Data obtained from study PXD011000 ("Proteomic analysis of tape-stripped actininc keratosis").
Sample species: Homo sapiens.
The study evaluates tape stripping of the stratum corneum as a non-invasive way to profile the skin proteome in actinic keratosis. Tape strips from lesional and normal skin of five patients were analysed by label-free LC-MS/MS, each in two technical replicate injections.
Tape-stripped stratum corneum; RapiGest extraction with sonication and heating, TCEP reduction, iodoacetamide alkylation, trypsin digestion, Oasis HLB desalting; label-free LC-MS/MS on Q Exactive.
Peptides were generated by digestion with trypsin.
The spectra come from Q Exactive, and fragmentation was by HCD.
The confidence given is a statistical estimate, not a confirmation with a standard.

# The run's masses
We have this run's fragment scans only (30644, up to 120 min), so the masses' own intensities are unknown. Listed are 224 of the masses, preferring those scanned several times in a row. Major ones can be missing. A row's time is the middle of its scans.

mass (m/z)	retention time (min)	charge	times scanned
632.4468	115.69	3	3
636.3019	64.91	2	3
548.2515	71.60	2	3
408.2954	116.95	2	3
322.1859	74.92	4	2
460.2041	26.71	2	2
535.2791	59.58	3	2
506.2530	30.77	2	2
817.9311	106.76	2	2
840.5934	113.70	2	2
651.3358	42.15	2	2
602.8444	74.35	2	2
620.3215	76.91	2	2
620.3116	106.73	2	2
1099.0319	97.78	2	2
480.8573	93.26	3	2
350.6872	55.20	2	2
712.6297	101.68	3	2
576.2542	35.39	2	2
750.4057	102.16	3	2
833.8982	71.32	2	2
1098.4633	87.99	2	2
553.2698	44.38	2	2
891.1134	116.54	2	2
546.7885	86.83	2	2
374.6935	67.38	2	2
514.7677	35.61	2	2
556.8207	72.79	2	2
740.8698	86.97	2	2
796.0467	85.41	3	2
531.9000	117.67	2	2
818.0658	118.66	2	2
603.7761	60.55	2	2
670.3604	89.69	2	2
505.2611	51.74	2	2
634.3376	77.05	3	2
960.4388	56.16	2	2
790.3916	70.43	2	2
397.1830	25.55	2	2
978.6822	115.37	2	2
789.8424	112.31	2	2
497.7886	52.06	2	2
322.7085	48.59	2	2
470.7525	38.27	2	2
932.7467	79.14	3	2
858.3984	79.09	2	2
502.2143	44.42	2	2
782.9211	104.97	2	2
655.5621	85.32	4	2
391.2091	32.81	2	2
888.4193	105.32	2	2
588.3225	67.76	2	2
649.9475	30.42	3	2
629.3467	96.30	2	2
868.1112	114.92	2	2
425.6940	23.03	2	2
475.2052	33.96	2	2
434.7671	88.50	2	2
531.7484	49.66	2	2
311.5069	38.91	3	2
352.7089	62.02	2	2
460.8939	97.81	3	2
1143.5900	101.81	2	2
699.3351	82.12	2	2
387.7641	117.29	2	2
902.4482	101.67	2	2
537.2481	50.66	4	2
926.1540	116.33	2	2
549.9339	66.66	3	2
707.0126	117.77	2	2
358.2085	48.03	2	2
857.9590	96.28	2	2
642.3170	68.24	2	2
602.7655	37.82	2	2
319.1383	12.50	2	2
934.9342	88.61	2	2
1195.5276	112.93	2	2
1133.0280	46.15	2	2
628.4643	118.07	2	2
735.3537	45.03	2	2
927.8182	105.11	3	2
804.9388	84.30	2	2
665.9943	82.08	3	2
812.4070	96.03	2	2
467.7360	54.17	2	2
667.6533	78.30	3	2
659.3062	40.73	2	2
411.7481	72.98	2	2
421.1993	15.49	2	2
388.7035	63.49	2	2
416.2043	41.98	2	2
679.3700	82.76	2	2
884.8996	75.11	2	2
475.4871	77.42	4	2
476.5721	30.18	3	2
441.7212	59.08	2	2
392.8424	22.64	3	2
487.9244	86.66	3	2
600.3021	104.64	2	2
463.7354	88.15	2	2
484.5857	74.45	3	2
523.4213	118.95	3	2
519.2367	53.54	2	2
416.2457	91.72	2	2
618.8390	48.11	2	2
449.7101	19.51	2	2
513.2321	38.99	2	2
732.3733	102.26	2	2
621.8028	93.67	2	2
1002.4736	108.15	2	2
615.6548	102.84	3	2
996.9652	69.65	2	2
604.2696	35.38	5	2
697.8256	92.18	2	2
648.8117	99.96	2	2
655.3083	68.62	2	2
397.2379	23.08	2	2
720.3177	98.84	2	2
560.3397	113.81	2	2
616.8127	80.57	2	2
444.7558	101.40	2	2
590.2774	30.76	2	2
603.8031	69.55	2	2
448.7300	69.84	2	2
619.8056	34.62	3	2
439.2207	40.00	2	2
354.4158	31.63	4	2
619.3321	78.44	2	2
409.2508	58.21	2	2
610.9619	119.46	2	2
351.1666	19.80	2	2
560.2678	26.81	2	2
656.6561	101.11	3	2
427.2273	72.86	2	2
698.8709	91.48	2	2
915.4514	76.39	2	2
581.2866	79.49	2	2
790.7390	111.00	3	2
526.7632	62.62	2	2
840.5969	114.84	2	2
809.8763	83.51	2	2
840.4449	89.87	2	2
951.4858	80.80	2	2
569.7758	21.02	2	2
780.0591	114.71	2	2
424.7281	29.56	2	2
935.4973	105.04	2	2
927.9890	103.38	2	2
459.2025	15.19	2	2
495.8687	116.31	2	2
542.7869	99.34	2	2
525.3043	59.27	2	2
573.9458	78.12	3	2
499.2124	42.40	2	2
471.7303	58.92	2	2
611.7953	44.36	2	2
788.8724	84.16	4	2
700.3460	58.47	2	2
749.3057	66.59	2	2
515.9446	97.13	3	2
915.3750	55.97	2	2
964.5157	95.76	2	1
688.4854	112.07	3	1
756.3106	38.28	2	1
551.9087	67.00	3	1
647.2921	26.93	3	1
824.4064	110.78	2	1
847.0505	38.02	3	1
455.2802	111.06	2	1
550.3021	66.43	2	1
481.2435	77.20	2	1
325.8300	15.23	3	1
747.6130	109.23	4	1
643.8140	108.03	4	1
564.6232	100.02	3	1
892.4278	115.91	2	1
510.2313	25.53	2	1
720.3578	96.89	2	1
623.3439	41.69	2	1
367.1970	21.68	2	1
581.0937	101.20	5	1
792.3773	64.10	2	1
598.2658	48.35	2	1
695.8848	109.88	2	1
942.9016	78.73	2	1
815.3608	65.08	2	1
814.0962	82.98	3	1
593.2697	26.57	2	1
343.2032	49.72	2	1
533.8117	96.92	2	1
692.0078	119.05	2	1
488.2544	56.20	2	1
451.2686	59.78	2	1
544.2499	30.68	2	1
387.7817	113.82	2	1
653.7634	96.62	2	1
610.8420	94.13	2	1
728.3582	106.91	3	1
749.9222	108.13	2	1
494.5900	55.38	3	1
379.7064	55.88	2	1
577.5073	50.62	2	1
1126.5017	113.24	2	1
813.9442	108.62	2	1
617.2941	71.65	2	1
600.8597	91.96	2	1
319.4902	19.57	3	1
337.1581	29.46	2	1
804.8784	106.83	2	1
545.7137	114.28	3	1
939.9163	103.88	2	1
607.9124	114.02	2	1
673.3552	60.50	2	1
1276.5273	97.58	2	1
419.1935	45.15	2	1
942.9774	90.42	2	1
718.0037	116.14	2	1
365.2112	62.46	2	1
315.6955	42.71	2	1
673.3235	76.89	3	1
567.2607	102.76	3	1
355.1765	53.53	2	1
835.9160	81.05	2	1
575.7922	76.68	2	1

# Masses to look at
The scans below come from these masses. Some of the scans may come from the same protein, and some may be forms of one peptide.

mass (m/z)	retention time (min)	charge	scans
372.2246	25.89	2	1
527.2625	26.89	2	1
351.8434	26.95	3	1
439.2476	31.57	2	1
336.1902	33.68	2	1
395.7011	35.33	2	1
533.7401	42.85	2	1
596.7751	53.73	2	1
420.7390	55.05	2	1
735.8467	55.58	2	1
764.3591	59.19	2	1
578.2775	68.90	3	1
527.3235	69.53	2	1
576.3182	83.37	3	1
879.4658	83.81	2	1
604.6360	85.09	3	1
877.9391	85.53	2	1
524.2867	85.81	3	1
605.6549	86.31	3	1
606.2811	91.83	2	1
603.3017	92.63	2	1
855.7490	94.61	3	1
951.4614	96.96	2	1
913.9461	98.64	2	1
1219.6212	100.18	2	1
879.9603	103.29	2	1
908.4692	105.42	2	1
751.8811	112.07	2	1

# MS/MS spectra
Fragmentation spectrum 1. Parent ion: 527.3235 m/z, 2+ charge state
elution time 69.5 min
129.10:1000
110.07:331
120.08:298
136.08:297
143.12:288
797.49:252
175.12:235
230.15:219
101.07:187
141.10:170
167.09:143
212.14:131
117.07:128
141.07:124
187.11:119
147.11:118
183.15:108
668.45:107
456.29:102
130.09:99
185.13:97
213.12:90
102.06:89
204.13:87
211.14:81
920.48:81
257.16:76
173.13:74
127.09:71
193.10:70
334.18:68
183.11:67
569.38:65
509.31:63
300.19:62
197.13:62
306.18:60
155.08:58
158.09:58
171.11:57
Ions assigned:
175.12  y1 +R
456.29  y4 +PAI
569.38  y5 +L
668.45  y6 +V
797.49  y7 +E
257.16  b2 +[+57.0215]-AK
158.09  y1-NH3
101.07  a1
102.06  E immonium
Likeliest peptide: [+57.0215]-AKEVLPAIR (favoured)

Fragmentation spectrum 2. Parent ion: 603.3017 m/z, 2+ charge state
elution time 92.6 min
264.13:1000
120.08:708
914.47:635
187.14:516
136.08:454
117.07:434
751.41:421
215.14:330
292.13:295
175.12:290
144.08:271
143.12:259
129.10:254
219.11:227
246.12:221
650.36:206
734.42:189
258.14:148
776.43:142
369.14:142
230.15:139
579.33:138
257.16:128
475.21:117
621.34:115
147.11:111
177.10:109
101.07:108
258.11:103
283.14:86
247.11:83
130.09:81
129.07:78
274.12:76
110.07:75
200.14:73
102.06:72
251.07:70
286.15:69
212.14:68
Ions assigned:
175.12  y1 +R
579.33  y4 +YLQ
650.36  y5 +A
751.41  y6 +T
914.47  y7 +Y
292.13  b2 +[+57.0215]-SF
286.15  y2-NH3
274.12  b2-H2O
117.07  a1
264.13  a2
101.07  Q immonium
120.08  F immonium
136.08  Y immonium
Likeliest peptide: [+57.0215]-SFYTAYLQR (favoured)

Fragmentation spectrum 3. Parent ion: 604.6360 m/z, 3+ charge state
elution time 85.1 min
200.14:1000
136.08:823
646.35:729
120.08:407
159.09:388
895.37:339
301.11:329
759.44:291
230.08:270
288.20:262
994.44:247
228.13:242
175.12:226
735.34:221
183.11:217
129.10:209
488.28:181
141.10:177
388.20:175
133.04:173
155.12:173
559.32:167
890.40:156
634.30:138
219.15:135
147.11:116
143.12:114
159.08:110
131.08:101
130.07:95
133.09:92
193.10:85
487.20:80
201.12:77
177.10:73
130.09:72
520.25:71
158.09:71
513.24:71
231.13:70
Ions assigned:
175.12  y1 +R
288.20  y2 +L
488.28  y4 +AE
559.32  y5 +A
646.35  y6 +S
759.44  y7 +I
890.40  b8
158.09  y1-NH3
129.10  a1
120.08  F immonium
136.08  Y immonium
Likeliest peptide: [+57.0215]-VFDKDGNGYISAAELR (uncertain)

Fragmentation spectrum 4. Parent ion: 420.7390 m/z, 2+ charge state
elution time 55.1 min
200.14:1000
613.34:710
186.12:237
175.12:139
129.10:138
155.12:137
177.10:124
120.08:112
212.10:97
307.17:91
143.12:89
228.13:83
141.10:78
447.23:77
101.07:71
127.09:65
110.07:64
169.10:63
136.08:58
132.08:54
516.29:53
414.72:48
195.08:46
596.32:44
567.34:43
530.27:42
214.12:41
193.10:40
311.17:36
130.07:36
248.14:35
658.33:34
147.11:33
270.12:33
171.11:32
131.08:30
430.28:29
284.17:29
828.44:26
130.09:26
Ions assigned: no assignments
Likeliest peptide: no peptide assigned

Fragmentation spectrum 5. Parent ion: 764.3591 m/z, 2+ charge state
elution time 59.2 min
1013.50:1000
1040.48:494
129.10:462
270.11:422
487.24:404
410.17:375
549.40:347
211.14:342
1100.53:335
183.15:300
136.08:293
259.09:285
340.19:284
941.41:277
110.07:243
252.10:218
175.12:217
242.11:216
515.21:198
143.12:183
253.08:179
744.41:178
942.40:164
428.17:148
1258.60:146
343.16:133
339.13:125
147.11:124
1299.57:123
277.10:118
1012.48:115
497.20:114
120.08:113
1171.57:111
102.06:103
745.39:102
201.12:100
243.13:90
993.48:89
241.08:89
Ions assigned:
175.12  y1 +R
744.41  y7
1013.50  y10 +PGD
1100.53  y11 +S
1171.57  y12 +A
1258.60  y13 +S
270.11  b2 +[+57.0215]-DP
428.17  b4 +SA
515.21  b5 +S
252.10  b2-H2O
339.13  b3-H2O
410.17  b4-H2O
497.20  b5-H2O
242.11  a2
343.16  internal PSAS
102.06  E immonium
Likeliest peptide: [+57.0215]-DPSASPGDAGEQAIR (outside chance) or D[+57.0215]PSASPGDAGEQAIR (outside chance)
Positional isomers that this scan does not fully resolve.

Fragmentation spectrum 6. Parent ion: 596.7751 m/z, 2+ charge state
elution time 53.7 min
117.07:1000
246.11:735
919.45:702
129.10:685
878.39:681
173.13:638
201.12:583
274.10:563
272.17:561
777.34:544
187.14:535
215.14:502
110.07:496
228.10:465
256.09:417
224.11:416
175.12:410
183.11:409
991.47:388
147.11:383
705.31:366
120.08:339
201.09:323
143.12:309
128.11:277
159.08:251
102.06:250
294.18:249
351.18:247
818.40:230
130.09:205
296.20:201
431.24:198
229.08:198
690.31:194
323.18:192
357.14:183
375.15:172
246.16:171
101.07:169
Ions assigned:
147.11  y1 +K
294.18  y2 +F
431.24  y3 +H
705.31  y5 +NC[+57.0215]
818.40  y6 +I
919.45  y7 +T
274.10  b2 +[+57.0215]-SE
375.15  b3 +T
129.10  y1-H2O
130.09  y1-NH3
256.09  b2-H2O
357.14  b3-H2O
117.07  a1
246.11  a2
102.06  E immonium
110.07  H immonium
120.08  F immonium
Likeliest peptide: [+57.0215]-SETINC[+57.0215]HFK (favoured)

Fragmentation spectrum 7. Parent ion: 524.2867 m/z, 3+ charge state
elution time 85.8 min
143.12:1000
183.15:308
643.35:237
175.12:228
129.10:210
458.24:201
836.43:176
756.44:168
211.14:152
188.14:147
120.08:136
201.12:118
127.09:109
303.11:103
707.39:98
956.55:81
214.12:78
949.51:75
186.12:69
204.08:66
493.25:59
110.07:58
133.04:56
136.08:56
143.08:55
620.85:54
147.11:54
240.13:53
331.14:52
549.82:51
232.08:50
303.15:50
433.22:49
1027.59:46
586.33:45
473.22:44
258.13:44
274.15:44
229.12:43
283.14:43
Ions assigned:
175.12  y1 +R
458.24  y4 +PAD
586.33  y5 +K
643.35  y6 +G
756.44  y7 +L
956.55  y9 +SI
1027.59  y10 +A
549.82  y11²⁺ +A
620.85  y13²⁺ +AA
331.14  b2 +[+57.0215]-LC[+57.0215]
473.22  b4 +AA
143.12  a1
303.15  a2
143.08  internal AA
186.12  internal GK
201.12  internal SI
204.08  internal C[+57.0215]A-CO
214.12  internal AAA
232.08  internal C[+57.0215]A
303.11  internal C[+57.0215]AA
133.04  C(cam) immonium
Likeliest peptide: [+57.0215]-LC[+57.0215]AAAASILGKPADR (probable)

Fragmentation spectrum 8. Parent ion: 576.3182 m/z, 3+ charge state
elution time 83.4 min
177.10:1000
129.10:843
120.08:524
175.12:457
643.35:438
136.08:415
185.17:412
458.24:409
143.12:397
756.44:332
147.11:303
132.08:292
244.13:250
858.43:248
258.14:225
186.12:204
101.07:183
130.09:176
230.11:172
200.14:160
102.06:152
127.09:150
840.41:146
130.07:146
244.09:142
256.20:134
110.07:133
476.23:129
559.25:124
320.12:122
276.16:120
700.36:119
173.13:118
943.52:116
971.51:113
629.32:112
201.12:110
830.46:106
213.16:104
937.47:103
Ions assigned:
175.12  y1 +R
458.24  y4 +PAD
643.35  y6 +GK
756.44  y7 +L
244.13  b3²⁺ +[+57.0215]-RLC[+57.0215]
629.32  b5 +AA
700.36  b6 +A
858.43  b8 +AS
971.51  b9 +I
840.41  b8-H2O
943.52  a9
230.11  internal AAS
Likeliest peptide: [+57.0215]-RLC[+57.0215]AAAASILGKPADR (uncertain)

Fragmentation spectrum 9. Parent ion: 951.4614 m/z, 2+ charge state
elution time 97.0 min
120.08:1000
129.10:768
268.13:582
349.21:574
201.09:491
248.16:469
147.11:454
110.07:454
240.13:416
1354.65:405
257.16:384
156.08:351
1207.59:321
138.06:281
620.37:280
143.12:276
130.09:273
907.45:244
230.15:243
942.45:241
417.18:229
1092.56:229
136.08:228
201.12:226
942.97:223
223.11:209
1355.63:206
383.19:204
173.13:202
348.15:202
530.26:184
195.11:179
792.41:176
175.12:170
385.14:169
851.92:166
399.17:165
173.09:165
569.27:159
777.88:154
Ions assigned:
147.11  y1 +K
248.16  y2 +T
349.21  y3 +T
620.37  y6 +GTI
792.41  y8 +GD
907.45  y9 +D
1092.56  y10 +K[+57.0215]
1207.59  y11 +D
1354.65  y12 +F
777.88  y14²⁺ +SL
201.09  b2 +EA
348.15  b3 +F
129.10  y1-H2O
130.09  y1-NH3
230.15  y2-H2O
417.18  b4-H2O
530.26  b5-H2O
173.09  a2
942.45  parent-H2O²⁺
173.13  internal SL-CO
201.12  internal SL
120.08  F immonium
Likeliest peptide: EAFSLFDK[+57.0215]DGDGTITTK (favoured) or EAFSLFDKD[+57.0215]GDGTITTK (outside chance)
Positional isomers that this scan does not fully resolve.

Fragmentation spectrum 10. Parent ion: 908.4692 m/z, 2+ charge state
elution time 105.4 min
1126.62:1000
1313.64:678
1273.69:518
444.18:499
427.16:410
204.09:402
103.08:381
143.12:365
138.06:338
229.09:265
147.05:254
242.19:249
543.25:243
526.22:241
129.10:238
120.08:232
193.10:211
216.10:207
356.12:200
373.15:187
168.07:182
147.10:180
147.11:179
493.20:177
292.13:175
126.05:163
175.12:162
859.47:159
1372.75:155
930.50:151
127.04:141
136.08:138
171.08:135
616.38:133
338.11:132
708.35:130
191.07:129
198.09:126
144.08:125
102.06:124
Ions assigned: no assignments
Likeliest peptide: unknown

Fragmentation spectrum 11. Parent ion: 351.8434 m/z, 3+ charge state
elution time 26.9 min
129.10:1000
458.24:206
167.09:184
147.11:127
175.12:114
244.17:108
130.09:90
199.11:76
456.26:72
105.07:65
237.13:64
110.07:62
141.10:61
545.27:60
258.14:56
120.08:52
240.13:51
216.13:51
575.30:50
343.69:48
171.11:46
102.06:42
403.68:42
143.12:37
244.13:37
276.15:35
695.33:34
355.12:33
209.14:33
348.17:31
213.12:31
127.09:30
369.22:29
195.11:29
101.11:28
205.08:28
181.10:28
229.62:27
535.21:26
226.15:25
Ions assigned:
147.11  y1 +K
244.17  y2 +P
695.33  y5 +PC[+57.0215]H[+57.0215]
348.17  y5²⁺
129.10  y1-H2O
130.09  y1-NH3
226.15  y2-H2O
403.68  y6-H2O²⁺
213.12  b2-NH3
101.11  K immonium
102.06  E immonium
110.07  H immonium
Likeliest peptide: TKEPC[+57.0215]H[+57.0215]PK (uncertain)

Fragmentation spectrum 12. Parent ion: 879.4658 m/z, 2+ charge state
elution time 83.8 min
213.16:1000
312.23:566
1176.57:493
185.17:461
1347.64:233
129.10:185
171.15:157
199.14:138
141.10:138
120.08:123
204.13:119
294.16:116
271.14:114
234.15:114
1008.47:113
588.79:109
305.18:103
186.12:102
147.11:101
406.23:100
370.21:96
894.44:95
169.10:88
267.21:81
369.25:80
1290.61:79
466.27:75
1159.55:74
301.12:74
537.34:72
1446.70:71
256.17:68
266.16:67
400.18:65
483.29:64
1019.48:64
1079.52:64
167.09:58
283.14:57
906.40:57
Ions assigned:
147.11  y1 +K
234.15  y2 +S
305.18  y3 +A
406.23  y4 +T
894.44  y8
1008.47  y9 +N
1079.52  y10 +A
1176.57  y11 +P
588.79  y11²⁺
1290.61  y12 +N
1347.64  y13 +G
1446.70  y14 +V
213.16  b2 +VI
312.23  b3 +V
129.10  y1-H2O
1159.55  y11-NH3
185.17  a2
141.10  internal PA-CO
169.10  internal PA
171.15  internal VV-CO
199.14  internal VV
256.17  internal VVG
271.14  internal VGN
283.14  internal NPA
369.25  internal IVVG
370.21  internal VVGN
Likeliest peptide: VIVVGNPANTNC[+57.0215]LTASK (secure)

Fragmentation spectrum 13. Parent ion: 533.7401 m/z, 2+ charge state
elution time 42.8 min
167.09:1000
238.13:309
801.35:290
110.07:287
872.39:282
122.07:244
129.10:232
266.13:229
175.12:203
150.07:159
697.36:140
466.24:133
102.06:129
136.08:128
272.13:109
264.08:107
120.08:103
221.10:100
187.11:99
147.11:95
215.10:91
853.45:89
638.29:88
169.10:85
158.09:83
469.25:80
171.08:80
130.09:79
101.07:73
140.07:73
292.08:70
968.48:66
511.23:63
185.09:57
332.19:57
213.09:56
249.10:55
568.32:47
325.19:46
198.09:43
Ions assigned:
175.12  y1 +R
466.24  y3 +QY
638.29  y5 +GD
801.35  y6 +Y
872.39  y7 +A
266.13  b2 +[+57.0215]-HA
158.09  y1-NH3
167.09  a1
238.13  a2
101.07  Q immonium
110.07  H immonium
136.08  Y immonium
Likeliest peptide: [+57.0215]-HAYGDQYR (favoured) or H[+57.0215]AYGDQYR (outside chance)
Positional isomers that this scan does not fully resolve.

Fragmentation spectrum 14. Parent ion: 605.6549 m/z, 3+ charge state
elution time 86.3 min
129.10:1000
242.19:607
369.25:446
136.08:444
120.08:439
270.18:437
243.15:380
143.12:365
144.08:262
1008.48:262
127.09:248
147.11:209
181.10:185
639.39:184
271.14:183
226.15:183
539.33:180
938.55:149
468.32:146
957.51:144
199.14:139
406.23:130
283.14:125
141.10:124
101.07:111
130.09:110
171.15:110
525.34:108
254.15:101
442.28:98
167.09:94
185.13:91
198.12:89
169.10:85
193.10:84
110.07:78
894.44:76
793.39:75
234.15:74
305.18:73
Relative to scan 12, the neutral mass is about 57.03 Da heavier. The peaks in common include scan 12's y1, y2, y3, y4, y8 and y9. Moved by the same mass: scan 12's b2 to 270.18, b3 to 369.25.
Ions assigned:
147.11  y1 +K
234.15  y2 +S
305.18  y3 +A
406.23  y4 +T
793.39  y7 +NC[+57.0215]L
894.44  y8 +T
1008.48  y9 +N
270.18  b2 +[+57.0215]-VI
369.25  b3 +V
468.32  b4 +V
525.34  b5 +G
639.39  b6 +N
130.09  y1-NH3
129.10  a1
242.19  a2
141.10  internal PA-CO
169.10  internal PA
171.15  internal VV-CO
199.14  internal VV
271.14  internal VGN
283.14  internal NPA
Likeliest peptide: [+57.0215]-VIVVGNPANTNC[+57.0215]LTASK (favoured)

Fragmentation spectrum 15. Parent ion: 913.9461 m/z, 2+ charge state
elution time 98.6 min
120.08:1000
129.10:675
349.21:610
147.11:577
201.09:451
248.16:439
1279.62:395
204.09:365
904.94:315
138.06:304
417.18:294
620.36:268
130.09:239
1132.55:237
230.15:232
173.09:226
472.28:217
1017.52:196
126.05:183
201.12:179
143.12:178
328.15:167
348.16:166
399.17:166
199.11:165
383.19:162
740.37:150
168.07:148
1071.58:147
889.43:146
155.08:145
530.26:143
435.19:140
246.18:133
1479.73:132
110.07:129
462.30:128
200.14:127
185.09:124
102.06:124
Ions assigned:
147.11  y1 +K
248.16  y2 +T
349.21  y3 +T
462.30  y4 +I
620.36  y6 +GT
889.43  y9 +DGD[-18.0106]
1017.52  y10 +K
1132.55  y11 +D
1279.62  y12 +F
1479.73  y14 +SL
740.37  y14²⁺
201.09  b2 +EA
348.16  b3 +F
435.19  b4 +S
129.10  y1-H2O
130.09  y1-NH3
230.15  y2-H2O
417.18  b4-H2O
530.26  b5-H2O
102.06  a1
173.09  a2
904.94  parent-H2O²⁺
201.12  internal SL
120.08  F immonium
Likeliest peptide: EAFSLFDKDGD[-18.0106]GTITTK (uncertain) or EAFSLFDKD[-18.0106]GDGTITTK (uncertain)
Positional isomers that this scan does not fully resolve.

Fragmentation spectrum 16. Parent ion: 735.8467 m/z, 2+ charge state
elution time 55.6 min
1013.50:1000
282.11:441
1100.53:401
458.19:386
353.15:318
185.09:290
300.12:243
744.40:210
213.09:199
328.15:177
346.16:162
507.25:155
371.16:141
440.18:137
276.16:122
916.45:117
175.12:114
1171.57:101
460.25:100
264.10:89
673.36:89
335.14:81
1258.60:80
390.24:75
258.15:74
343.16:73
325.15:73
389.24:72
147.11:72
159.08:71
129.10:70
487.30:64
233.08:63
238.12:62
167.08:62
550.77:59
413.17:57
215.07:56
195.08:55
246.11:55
Ions assigned:
175.12  y1 +R
487.30  y4 +QAI
673.36  y6 +GE
744.40  y7 +A
916.45  y9 +GD
1013.50  y10 +P
507.25  y10²⁺
1100.53  y11 +S
550.77  y11²⁺
1171.57  y12 +A
1258.60  y13 +S
213.09  b2 +DP
300.12  b3 +S
371.16  b4 +A
458.19  b5 +S
195.08  b2-H2O
282.11  b3-H2O
353.15  b4-H2O
440.18  b5-H2O
185.09  a2
343.16  a4
159.08  internal SA
246.11  internal SAS
Likeliest peptide: DPSASPGDAGEQAIR (secure)

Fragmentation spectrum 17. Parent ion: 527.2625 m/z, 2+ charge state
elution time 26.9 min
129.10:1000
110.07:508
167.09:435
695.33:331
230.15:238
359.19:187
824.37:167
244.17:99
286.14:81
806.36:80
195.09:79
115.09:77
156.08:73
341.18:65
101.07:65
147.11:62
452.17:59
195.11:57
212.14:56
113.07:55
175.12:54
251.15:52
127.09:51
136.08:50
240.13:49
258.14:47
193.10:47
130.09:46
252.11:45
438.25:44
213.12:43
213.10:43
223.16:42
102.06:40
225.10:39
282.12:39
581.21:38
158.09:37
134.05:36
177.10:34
Ions assigned:
147.11  y1 +K
244.17  y2 +P
438.25  y3 +H[+57.0215]
695.33  y5 +PC[+57.0215]
824.37  y6 +E
230.15  b2 +TK
359.19  b3 +E
129.10  y1-H2O
130.09  y1-NH3
806.36  y6-H2O
212.14  b2-H2O
213.12  b2-NH3
341.18  b3-H2O
240.13  internal KE-H2O
258.14  internal KE
452.17  internal PC[+57.0215]H[+57.0215]
581.21  internal EPC[+57.0215]H[+57.0215]
102.06  E immonium
110.07  H immonium
Likeliest peptide: TKEPC[+57.0215]H[+57.0215]PK (probable)

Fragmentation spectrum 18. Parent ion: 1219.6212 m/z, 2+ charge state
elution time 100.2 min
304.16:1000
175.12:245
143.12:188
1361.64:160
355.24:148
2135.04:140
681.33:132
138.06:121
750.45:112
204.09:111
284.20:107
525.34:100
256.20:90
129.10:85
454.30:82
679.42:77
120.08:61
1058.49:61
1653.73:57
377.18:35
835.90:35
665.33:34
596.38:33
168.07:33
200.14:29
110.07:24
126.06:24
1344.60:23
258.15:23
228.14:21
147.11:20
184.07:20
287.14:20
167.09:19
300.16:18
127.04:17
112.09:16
Ions assigned:
175.12  y1 +R
304.16  y2 +E
665.33  y5 +VFD
1361.64  y11
681.33  y11²⁺
835.90  y14²⁺ +PPD
284.20  b2 +[+57.0215]-LL
355.24  b3 +A
454.30  b4 +V
525.34  b5 +A
596.38  b6 +A
287.14  y2-NH3
679.42  b7-H2O
750.45  b8-H2O
143.12  a1
256.20  a2
112.09  R-NH3 immonium
120.08  F immonium
Likeliest peptide: [+57.0215]-LLAVAATAPPDAPNREEVFDER (uncertain)

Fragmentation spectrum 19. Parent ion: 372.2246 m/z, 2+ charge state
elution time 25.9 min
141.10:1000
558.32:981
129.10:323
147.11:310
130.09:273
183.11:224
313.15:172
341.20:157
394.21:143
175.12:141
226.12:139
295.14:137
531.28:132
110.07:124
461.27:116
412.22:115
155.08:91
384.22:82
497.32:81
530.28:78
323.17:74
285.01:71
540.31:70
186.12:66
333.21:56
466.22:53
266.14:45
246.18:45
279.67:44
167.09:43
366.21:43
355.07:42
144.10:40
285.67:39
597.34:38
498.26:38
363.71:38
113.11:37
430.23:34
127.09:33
Ions assigned:
147.11  y1 +K
246.18  y2 +V
333.21  y3 +S
461.27  y5 +GA
558.32  y6 +P
279.67  y6²⁺
186.12  b1 +[+57.0215]-K
597.34  b6
129.10  y1-H2O
130.09  y1-NH3
540.31  y6-H2O
323.17  b3-NH3
394.21  b4-NH3
363.71  parent-NH3²⁺
226.12  internal PGA
313.15  internal PGAS
412.22  internal PGASV
Likeliest peptide: [+57.0215]-KPGASVK (probable)

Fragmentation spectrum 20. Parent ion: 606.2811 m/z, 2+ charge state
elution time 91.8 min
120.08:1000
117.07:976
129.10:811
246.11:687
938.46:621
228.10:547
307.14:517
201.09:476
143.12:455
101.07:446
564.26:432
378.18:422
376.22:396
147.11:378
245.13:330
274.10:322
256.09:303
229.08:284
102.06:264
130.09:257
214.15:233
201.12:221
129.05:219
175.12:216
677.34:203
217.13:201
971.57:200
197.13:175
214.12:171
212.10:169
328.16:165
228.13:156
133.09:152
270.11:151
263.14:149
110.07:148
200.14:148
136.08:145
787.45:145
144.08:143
Ions assigned:
147.11  y1 +K
307.14  y2 +C[+57.0215]
378.18  y3 +A
564.26  y4 +W
677.34  y5 +I
938.46  y8 +GGF
274.10  b2 +[+57.0215]-SE
129.10  y1-H2O
130.09  y1-NH3
256.09  b2-H2O
117.07  a1
246.11  a2
102.06  E immonium
120.08  F immonium
Likeliest peptide: [+57.0215]-SEGGFIWAC[+57.0215]K (favoured) or SE[+57.0215]GGFIWAC[+57.0215]K (outside chance)
Positional isomers that this scan does not fully resolve.

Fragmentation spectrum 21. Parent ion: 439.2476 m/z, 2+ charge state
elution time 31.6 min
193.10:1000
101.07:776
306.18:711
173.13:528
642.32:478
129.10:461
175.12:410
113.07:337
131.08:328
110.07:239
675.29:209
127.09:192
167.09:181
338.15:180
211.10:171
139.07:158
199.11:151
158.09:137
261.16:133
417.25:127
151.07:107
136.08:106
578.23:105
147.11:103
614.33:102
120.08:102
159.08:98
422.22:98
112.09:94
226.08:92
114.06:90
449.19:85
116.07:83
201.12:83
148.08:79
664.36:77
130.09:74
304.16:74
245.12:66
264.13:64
Ions assigned:
175.12  y1 +R
664.36  y6
158.09  y1-NH3
245.12  y2-NH3
112.09  R-NH3 immonium
Likeliest peptide: [+57.0215]-RSTITSR (outside chance)

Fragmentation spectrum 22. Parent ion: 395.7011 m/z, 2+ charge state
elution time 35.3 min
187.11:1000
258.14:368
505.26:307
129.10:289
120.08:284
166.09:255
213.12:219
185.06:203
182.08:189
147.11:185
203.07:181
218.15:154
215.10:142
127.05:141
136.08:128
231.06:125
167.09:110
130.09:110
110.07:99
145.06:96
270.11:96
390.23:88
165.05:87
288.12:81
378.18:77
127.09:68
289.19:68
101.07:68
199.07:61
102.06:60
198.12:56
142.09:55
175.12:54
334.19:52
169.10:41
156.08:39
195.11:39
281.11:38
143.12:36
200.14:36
Ions assigned:
147.11  y1 +K
218.15  y2 +A
289.19  y3 +A
390.23  y4 +T
505.26  y5 +D
129.10  y1-H2O
130.09  y1-NH3
200.14  y2-H2O
187.11  y4-NH3²⁺
145.06  a1
258.14  a2
270.11  internal DTA-H2O
288.12  internal DTA
Likeliest peptide: [+57.0215]-DIDTAAK (favoured)

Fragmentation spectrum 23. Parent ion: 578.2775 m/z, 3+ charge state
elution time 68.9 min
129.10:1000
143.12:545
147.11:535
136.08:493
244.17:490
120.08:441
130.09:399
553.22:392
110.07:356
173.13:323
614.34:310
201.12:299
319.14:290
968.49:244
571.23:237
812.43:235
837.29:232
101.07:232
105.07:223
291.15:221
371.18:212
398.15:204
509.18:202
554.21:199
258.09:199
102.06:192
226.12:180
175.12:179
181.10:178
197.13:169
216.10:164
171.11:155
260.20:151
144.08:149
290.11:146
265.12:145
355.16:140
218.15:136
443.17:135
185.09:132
Ions assigned:
147.11  y1 +K
244.17  y2 +P
614.34  y5 +PC[+57.0215]I
968.49  y8 +PQE
443.17  b3 +[+57.0215]-QPC[+57.0215]
571.23  b4 +Q
129.10  y1-H2O
130.09  y1-NH3
553.22  b4-H2O
554.21  b4-NH3
355.16  internal PQE
371.18  internal PC[+57.0215]I
101.07  Q immonium
102.06  E immonium
Likeliest peptide: [+57.0215]-QPC[+57.0215]QPPPQEPC[+57.0215]IPK (outside chance)

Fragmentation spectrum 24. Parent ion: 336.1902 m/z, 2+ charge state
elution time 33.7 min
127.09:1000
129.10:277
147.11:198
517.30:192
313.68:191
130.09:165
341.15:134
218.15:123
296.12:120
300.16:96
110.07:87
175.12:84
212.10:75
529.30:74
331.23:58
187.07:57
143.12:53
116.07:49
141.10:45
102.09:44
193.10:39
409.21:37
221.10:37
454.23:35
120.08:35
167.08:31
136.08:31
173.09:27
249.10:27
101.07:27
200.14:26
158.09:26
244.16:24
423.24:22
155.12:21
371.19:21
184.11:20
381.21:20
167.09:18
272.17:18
Ions assigned:
147.11  y1 +K
218.15  y2 +A
331.23  y3 +L
517.30  y5 +GE
212.10  b3 +GPG
341.15  b4 +E
454.23  b5 +L
129.10  y1-H2O
130.09  y1-NH3
200.14  y2-H2O
127.09  a2
184.11  a3
187.07  internal GE
300.16  internal GEL
371.19  internal GELA
Likeliest peptide: GPGELAK (probable)

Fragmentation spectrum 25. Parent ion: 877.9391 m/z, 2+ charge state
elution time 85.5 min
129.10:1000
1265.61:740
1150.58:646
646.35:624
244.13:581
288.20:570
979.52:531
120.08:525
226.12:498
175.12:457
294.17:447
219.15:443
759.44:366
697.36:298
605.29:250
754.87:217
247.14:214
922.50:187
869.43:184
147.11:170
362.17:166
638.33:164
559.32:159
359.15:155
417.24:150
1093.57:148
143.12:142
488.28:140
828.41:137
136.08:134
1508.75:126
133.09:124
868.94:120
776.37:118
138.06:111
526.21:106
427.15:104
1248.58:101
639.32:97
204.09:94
Ions assigned:
175.12  y1 +R
288.20  y2 +L
417.24  y3 +E
488.28  y4 +A
559.32  y5 +A
646.35  y6 +S
759.44  y7 +I
922.50  y8 +Y
979.52  y9 +G
1093.57  y10 +N
1150.58  y11 +G
1265.61  y12 +D
697.36  y13²⁺ +K
1508.75  y14 +D
754.87  y14²⁺
828.41  y15²⁺ +F
247.14  b2 +VF
362.17  b3 +D
605.29  b5 +KD
219.15  a2
868.94  parent-H2O²⁺
869.43  parent-NH3²⁺
244.13  internal DK
359.15  internal DKD
120.08  F immonium
136.08  Y immonium
Likeliest peptide: VFDKDGNGYISAAELR (secure)

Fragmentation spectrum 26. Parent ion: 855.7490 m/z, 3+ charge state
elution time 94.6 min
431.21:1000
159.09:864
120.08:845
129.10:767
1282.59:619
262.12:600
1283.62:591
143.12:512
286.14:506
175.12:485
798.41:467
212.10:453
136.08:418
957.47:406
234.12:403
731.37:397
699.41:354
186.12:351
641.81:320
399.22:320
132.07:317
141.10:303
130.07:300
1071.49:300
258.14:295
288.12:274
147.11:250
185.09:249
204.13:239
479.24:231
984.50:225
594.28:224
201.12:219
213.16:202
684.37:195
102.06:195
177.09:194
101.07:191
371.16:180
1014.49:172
Ions assigned:
175.12  y1 +R
731.37  y6
957.47  y8 +PE
479.24  y8²⁺
1014.49  y9 +G
1071.49  y10 +G
1282.59  y12 +PN
641.81  y12²⁺
186.12  b1 +[+57.0215]-K
684.37  b6
798.41  b7 +N
984.50  b8 +W
141.10  b2-H2O²⁺
212.10  internal GGP
101.07  Q immonium
102.06  E immonium
159.09  W immonium
Likeliest peptide: [+57.0215]-KIDAAQNWLADPNGGPEGEEQIR (outside chance)

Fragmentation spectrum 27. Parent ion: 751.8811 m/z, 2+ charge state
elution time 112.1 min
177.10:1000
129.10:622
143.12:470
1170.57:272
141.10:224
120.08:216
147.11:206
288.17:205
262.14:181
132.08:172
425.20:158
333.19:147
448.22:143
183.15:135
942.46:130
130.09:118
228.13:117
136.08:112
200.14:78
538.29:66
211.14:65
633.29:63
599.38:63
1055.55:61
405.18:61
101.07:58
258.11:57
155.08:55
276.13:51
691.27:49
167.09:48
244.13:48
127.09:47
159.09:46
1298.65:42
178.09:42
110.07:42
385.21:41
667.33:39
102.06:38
Ions assigned:
147.11  y1 +K
262.14  y2 +D
425.20  y3 +Y
538.29  y4 +I
667.33  y5 +E
942.46  y7 +FQ
1055.55  y8 +I
1170.57  y9 +D
333.19  b2 +[+57.0215]-FK
448.22  b3 +D
129.10  y1-H2O
130.09  y1-NH3
244.13  y2-H2O
177.10  a1
258.11  internal QE
276.13  internal FQ
405.18  internal FQE
101.07  Q immonium
102.06  E immonium
120.08  F immonium
136.08  Y immonium
Likeliest peptide: [+57.0215]-FKDIFQEIYDK (favoured)

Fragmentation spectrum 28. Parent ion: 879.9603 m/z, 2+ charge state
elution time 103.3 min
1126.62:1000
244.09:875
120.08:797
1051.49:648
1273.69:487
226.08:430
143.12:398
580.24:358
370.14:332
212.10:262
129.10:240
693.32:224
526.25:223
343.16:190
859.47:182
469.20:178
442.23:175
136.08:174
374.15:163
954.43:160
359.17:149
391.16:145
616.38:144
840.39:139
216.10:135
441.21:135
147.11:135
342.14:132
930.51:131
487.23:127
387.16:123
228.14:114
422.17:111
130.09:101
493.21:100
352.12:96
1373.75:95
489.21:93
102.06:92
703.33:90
Ions assigned:
616.38  y5
859.47  y8 +GAD
930.51  y9 +A
1126.62  y11 +PV
1273.69  y12 +F
387.16  b5
370.14  b5-NH3
469.20  b6-NH3
216.10  internal SGA
228.14  internal GAV
244.09  internal GAD
343.16  internal DVQ
120.08  F immonium
Likeliest peptide: NGSGAVFPVAGADVQTLR (probable)

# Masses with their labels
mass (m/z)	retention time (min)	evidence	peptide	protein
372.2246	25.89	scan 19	[+57.0215]-KPGASVK	IGHV1-2 (or a close relative)
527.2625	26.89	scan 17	TKEPC[+57.0215]H[+57.0215]PK	SPRR1A (or a close relative)
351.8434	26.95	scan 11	TKEPC[+57.0215]H[+57.0215]PK (only a guess)	SPRR1A (or a close relative), if the peptide is right
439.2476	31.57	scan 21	[+57.0215]-RSTITSR (only a guess)	H2BC5 (or a close relative), if the peptide is right
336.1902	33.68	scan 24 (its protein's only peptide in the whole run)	GPGELAK	ENDOG (rests on one peptide)
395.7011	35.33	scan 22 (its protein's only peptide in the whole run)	[+57.0215]-DIDTAAK (uncertain)	ATP5MC1 (or a close relative), if the peptide is right (rests on one peptide)
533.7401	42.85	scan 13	[+57.0215]-HAYGDQYR (site uncertain)	IDH1
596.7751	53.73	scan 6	[+57.0215]-SETINC[+57.0215]HFK (uncertain)	SERPINB7, if the peptide is right
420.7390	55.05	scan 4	unlabelled	-
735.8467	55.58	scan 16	DPSASPGDAGEQAIR	VCL
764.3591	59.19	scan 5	[+57.0215]-DPSASPGDAGEQAIR (only a guess)	VCL, if the peptide is right
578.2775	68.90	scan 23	[+57.0215]-QPC[+57.0215]QPPPQEPC[+57.0215]IPK (only a guess)	SPRR1A (or a close relative), if the peptide is right
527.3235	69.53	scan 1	[+57.0215]-AKEVLPAIR (uncertain)	QSOX1, if the peptide is right
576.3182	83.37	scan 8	[+57.0215]-RLC[+57.0215]AAAASILGKPADR (only a guess)	DDT (or a close relative), if the peptide is right
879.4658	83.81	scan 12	VIVVGNPANTNC[+57.0215]LTASK	MDH1
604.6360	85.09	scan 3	[+57.0215]-VFDKDGNGYISAAELR (only a guess)	CALM1, if the peptide is right
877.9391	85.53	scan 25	VFDKDGNGYISAAELR	CALM1
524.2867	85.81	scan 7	[+57.0215]-LC[+57.0215]AAAASILGKPADR	DDT (or a close relative)
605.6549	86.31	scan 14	[+57.0215]-VIVVGNPANTNC[+57.0215]LTASK (uncertain)	MDH1, if the peptide is right
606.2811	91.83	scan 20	[+57.0215]-SEGGFIWAC[+57.0215]K (uncertain)	IDH1, if the peptide is right
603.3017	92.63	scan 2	[+57.0215]-SFYTAYLQR (uncertain)	QSOX1, if the peptide is right
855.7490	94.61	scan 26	[+57.0215]-KIDAAQNWLADPNGGPEGEEQIR (only a guess)	VCL, if the peptide is right
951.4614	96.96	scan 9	EAFSLFDK[+57.0215]DGDGTITTK (site uncertain)	CALM1
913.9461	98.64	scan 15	EAFSLFDKDGD[-18.0106]GTITTK (site uncertain)	CALM1
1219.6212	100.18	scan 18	[+57.0215]-LLAVAATAPPDAPNREEVFDER (only a guess)	VCL, if the peptide is right
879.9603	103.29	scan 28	NGSGAVFPVAGADVQTLR	QSOX1
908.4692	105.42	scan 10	unlabelled	-
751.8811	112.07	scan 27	[+57.0215]-FKDIFQEIYDK (uncertain)	IDH1, if the peptide is right

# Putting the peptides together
- Scans 9, 15 and 25: 2 peptides of Calmodulin-1 (CALM1, P0DP23). These scans cover residues 15-31 and 92-107 of its 149 residues. Scan 3 may belong here too.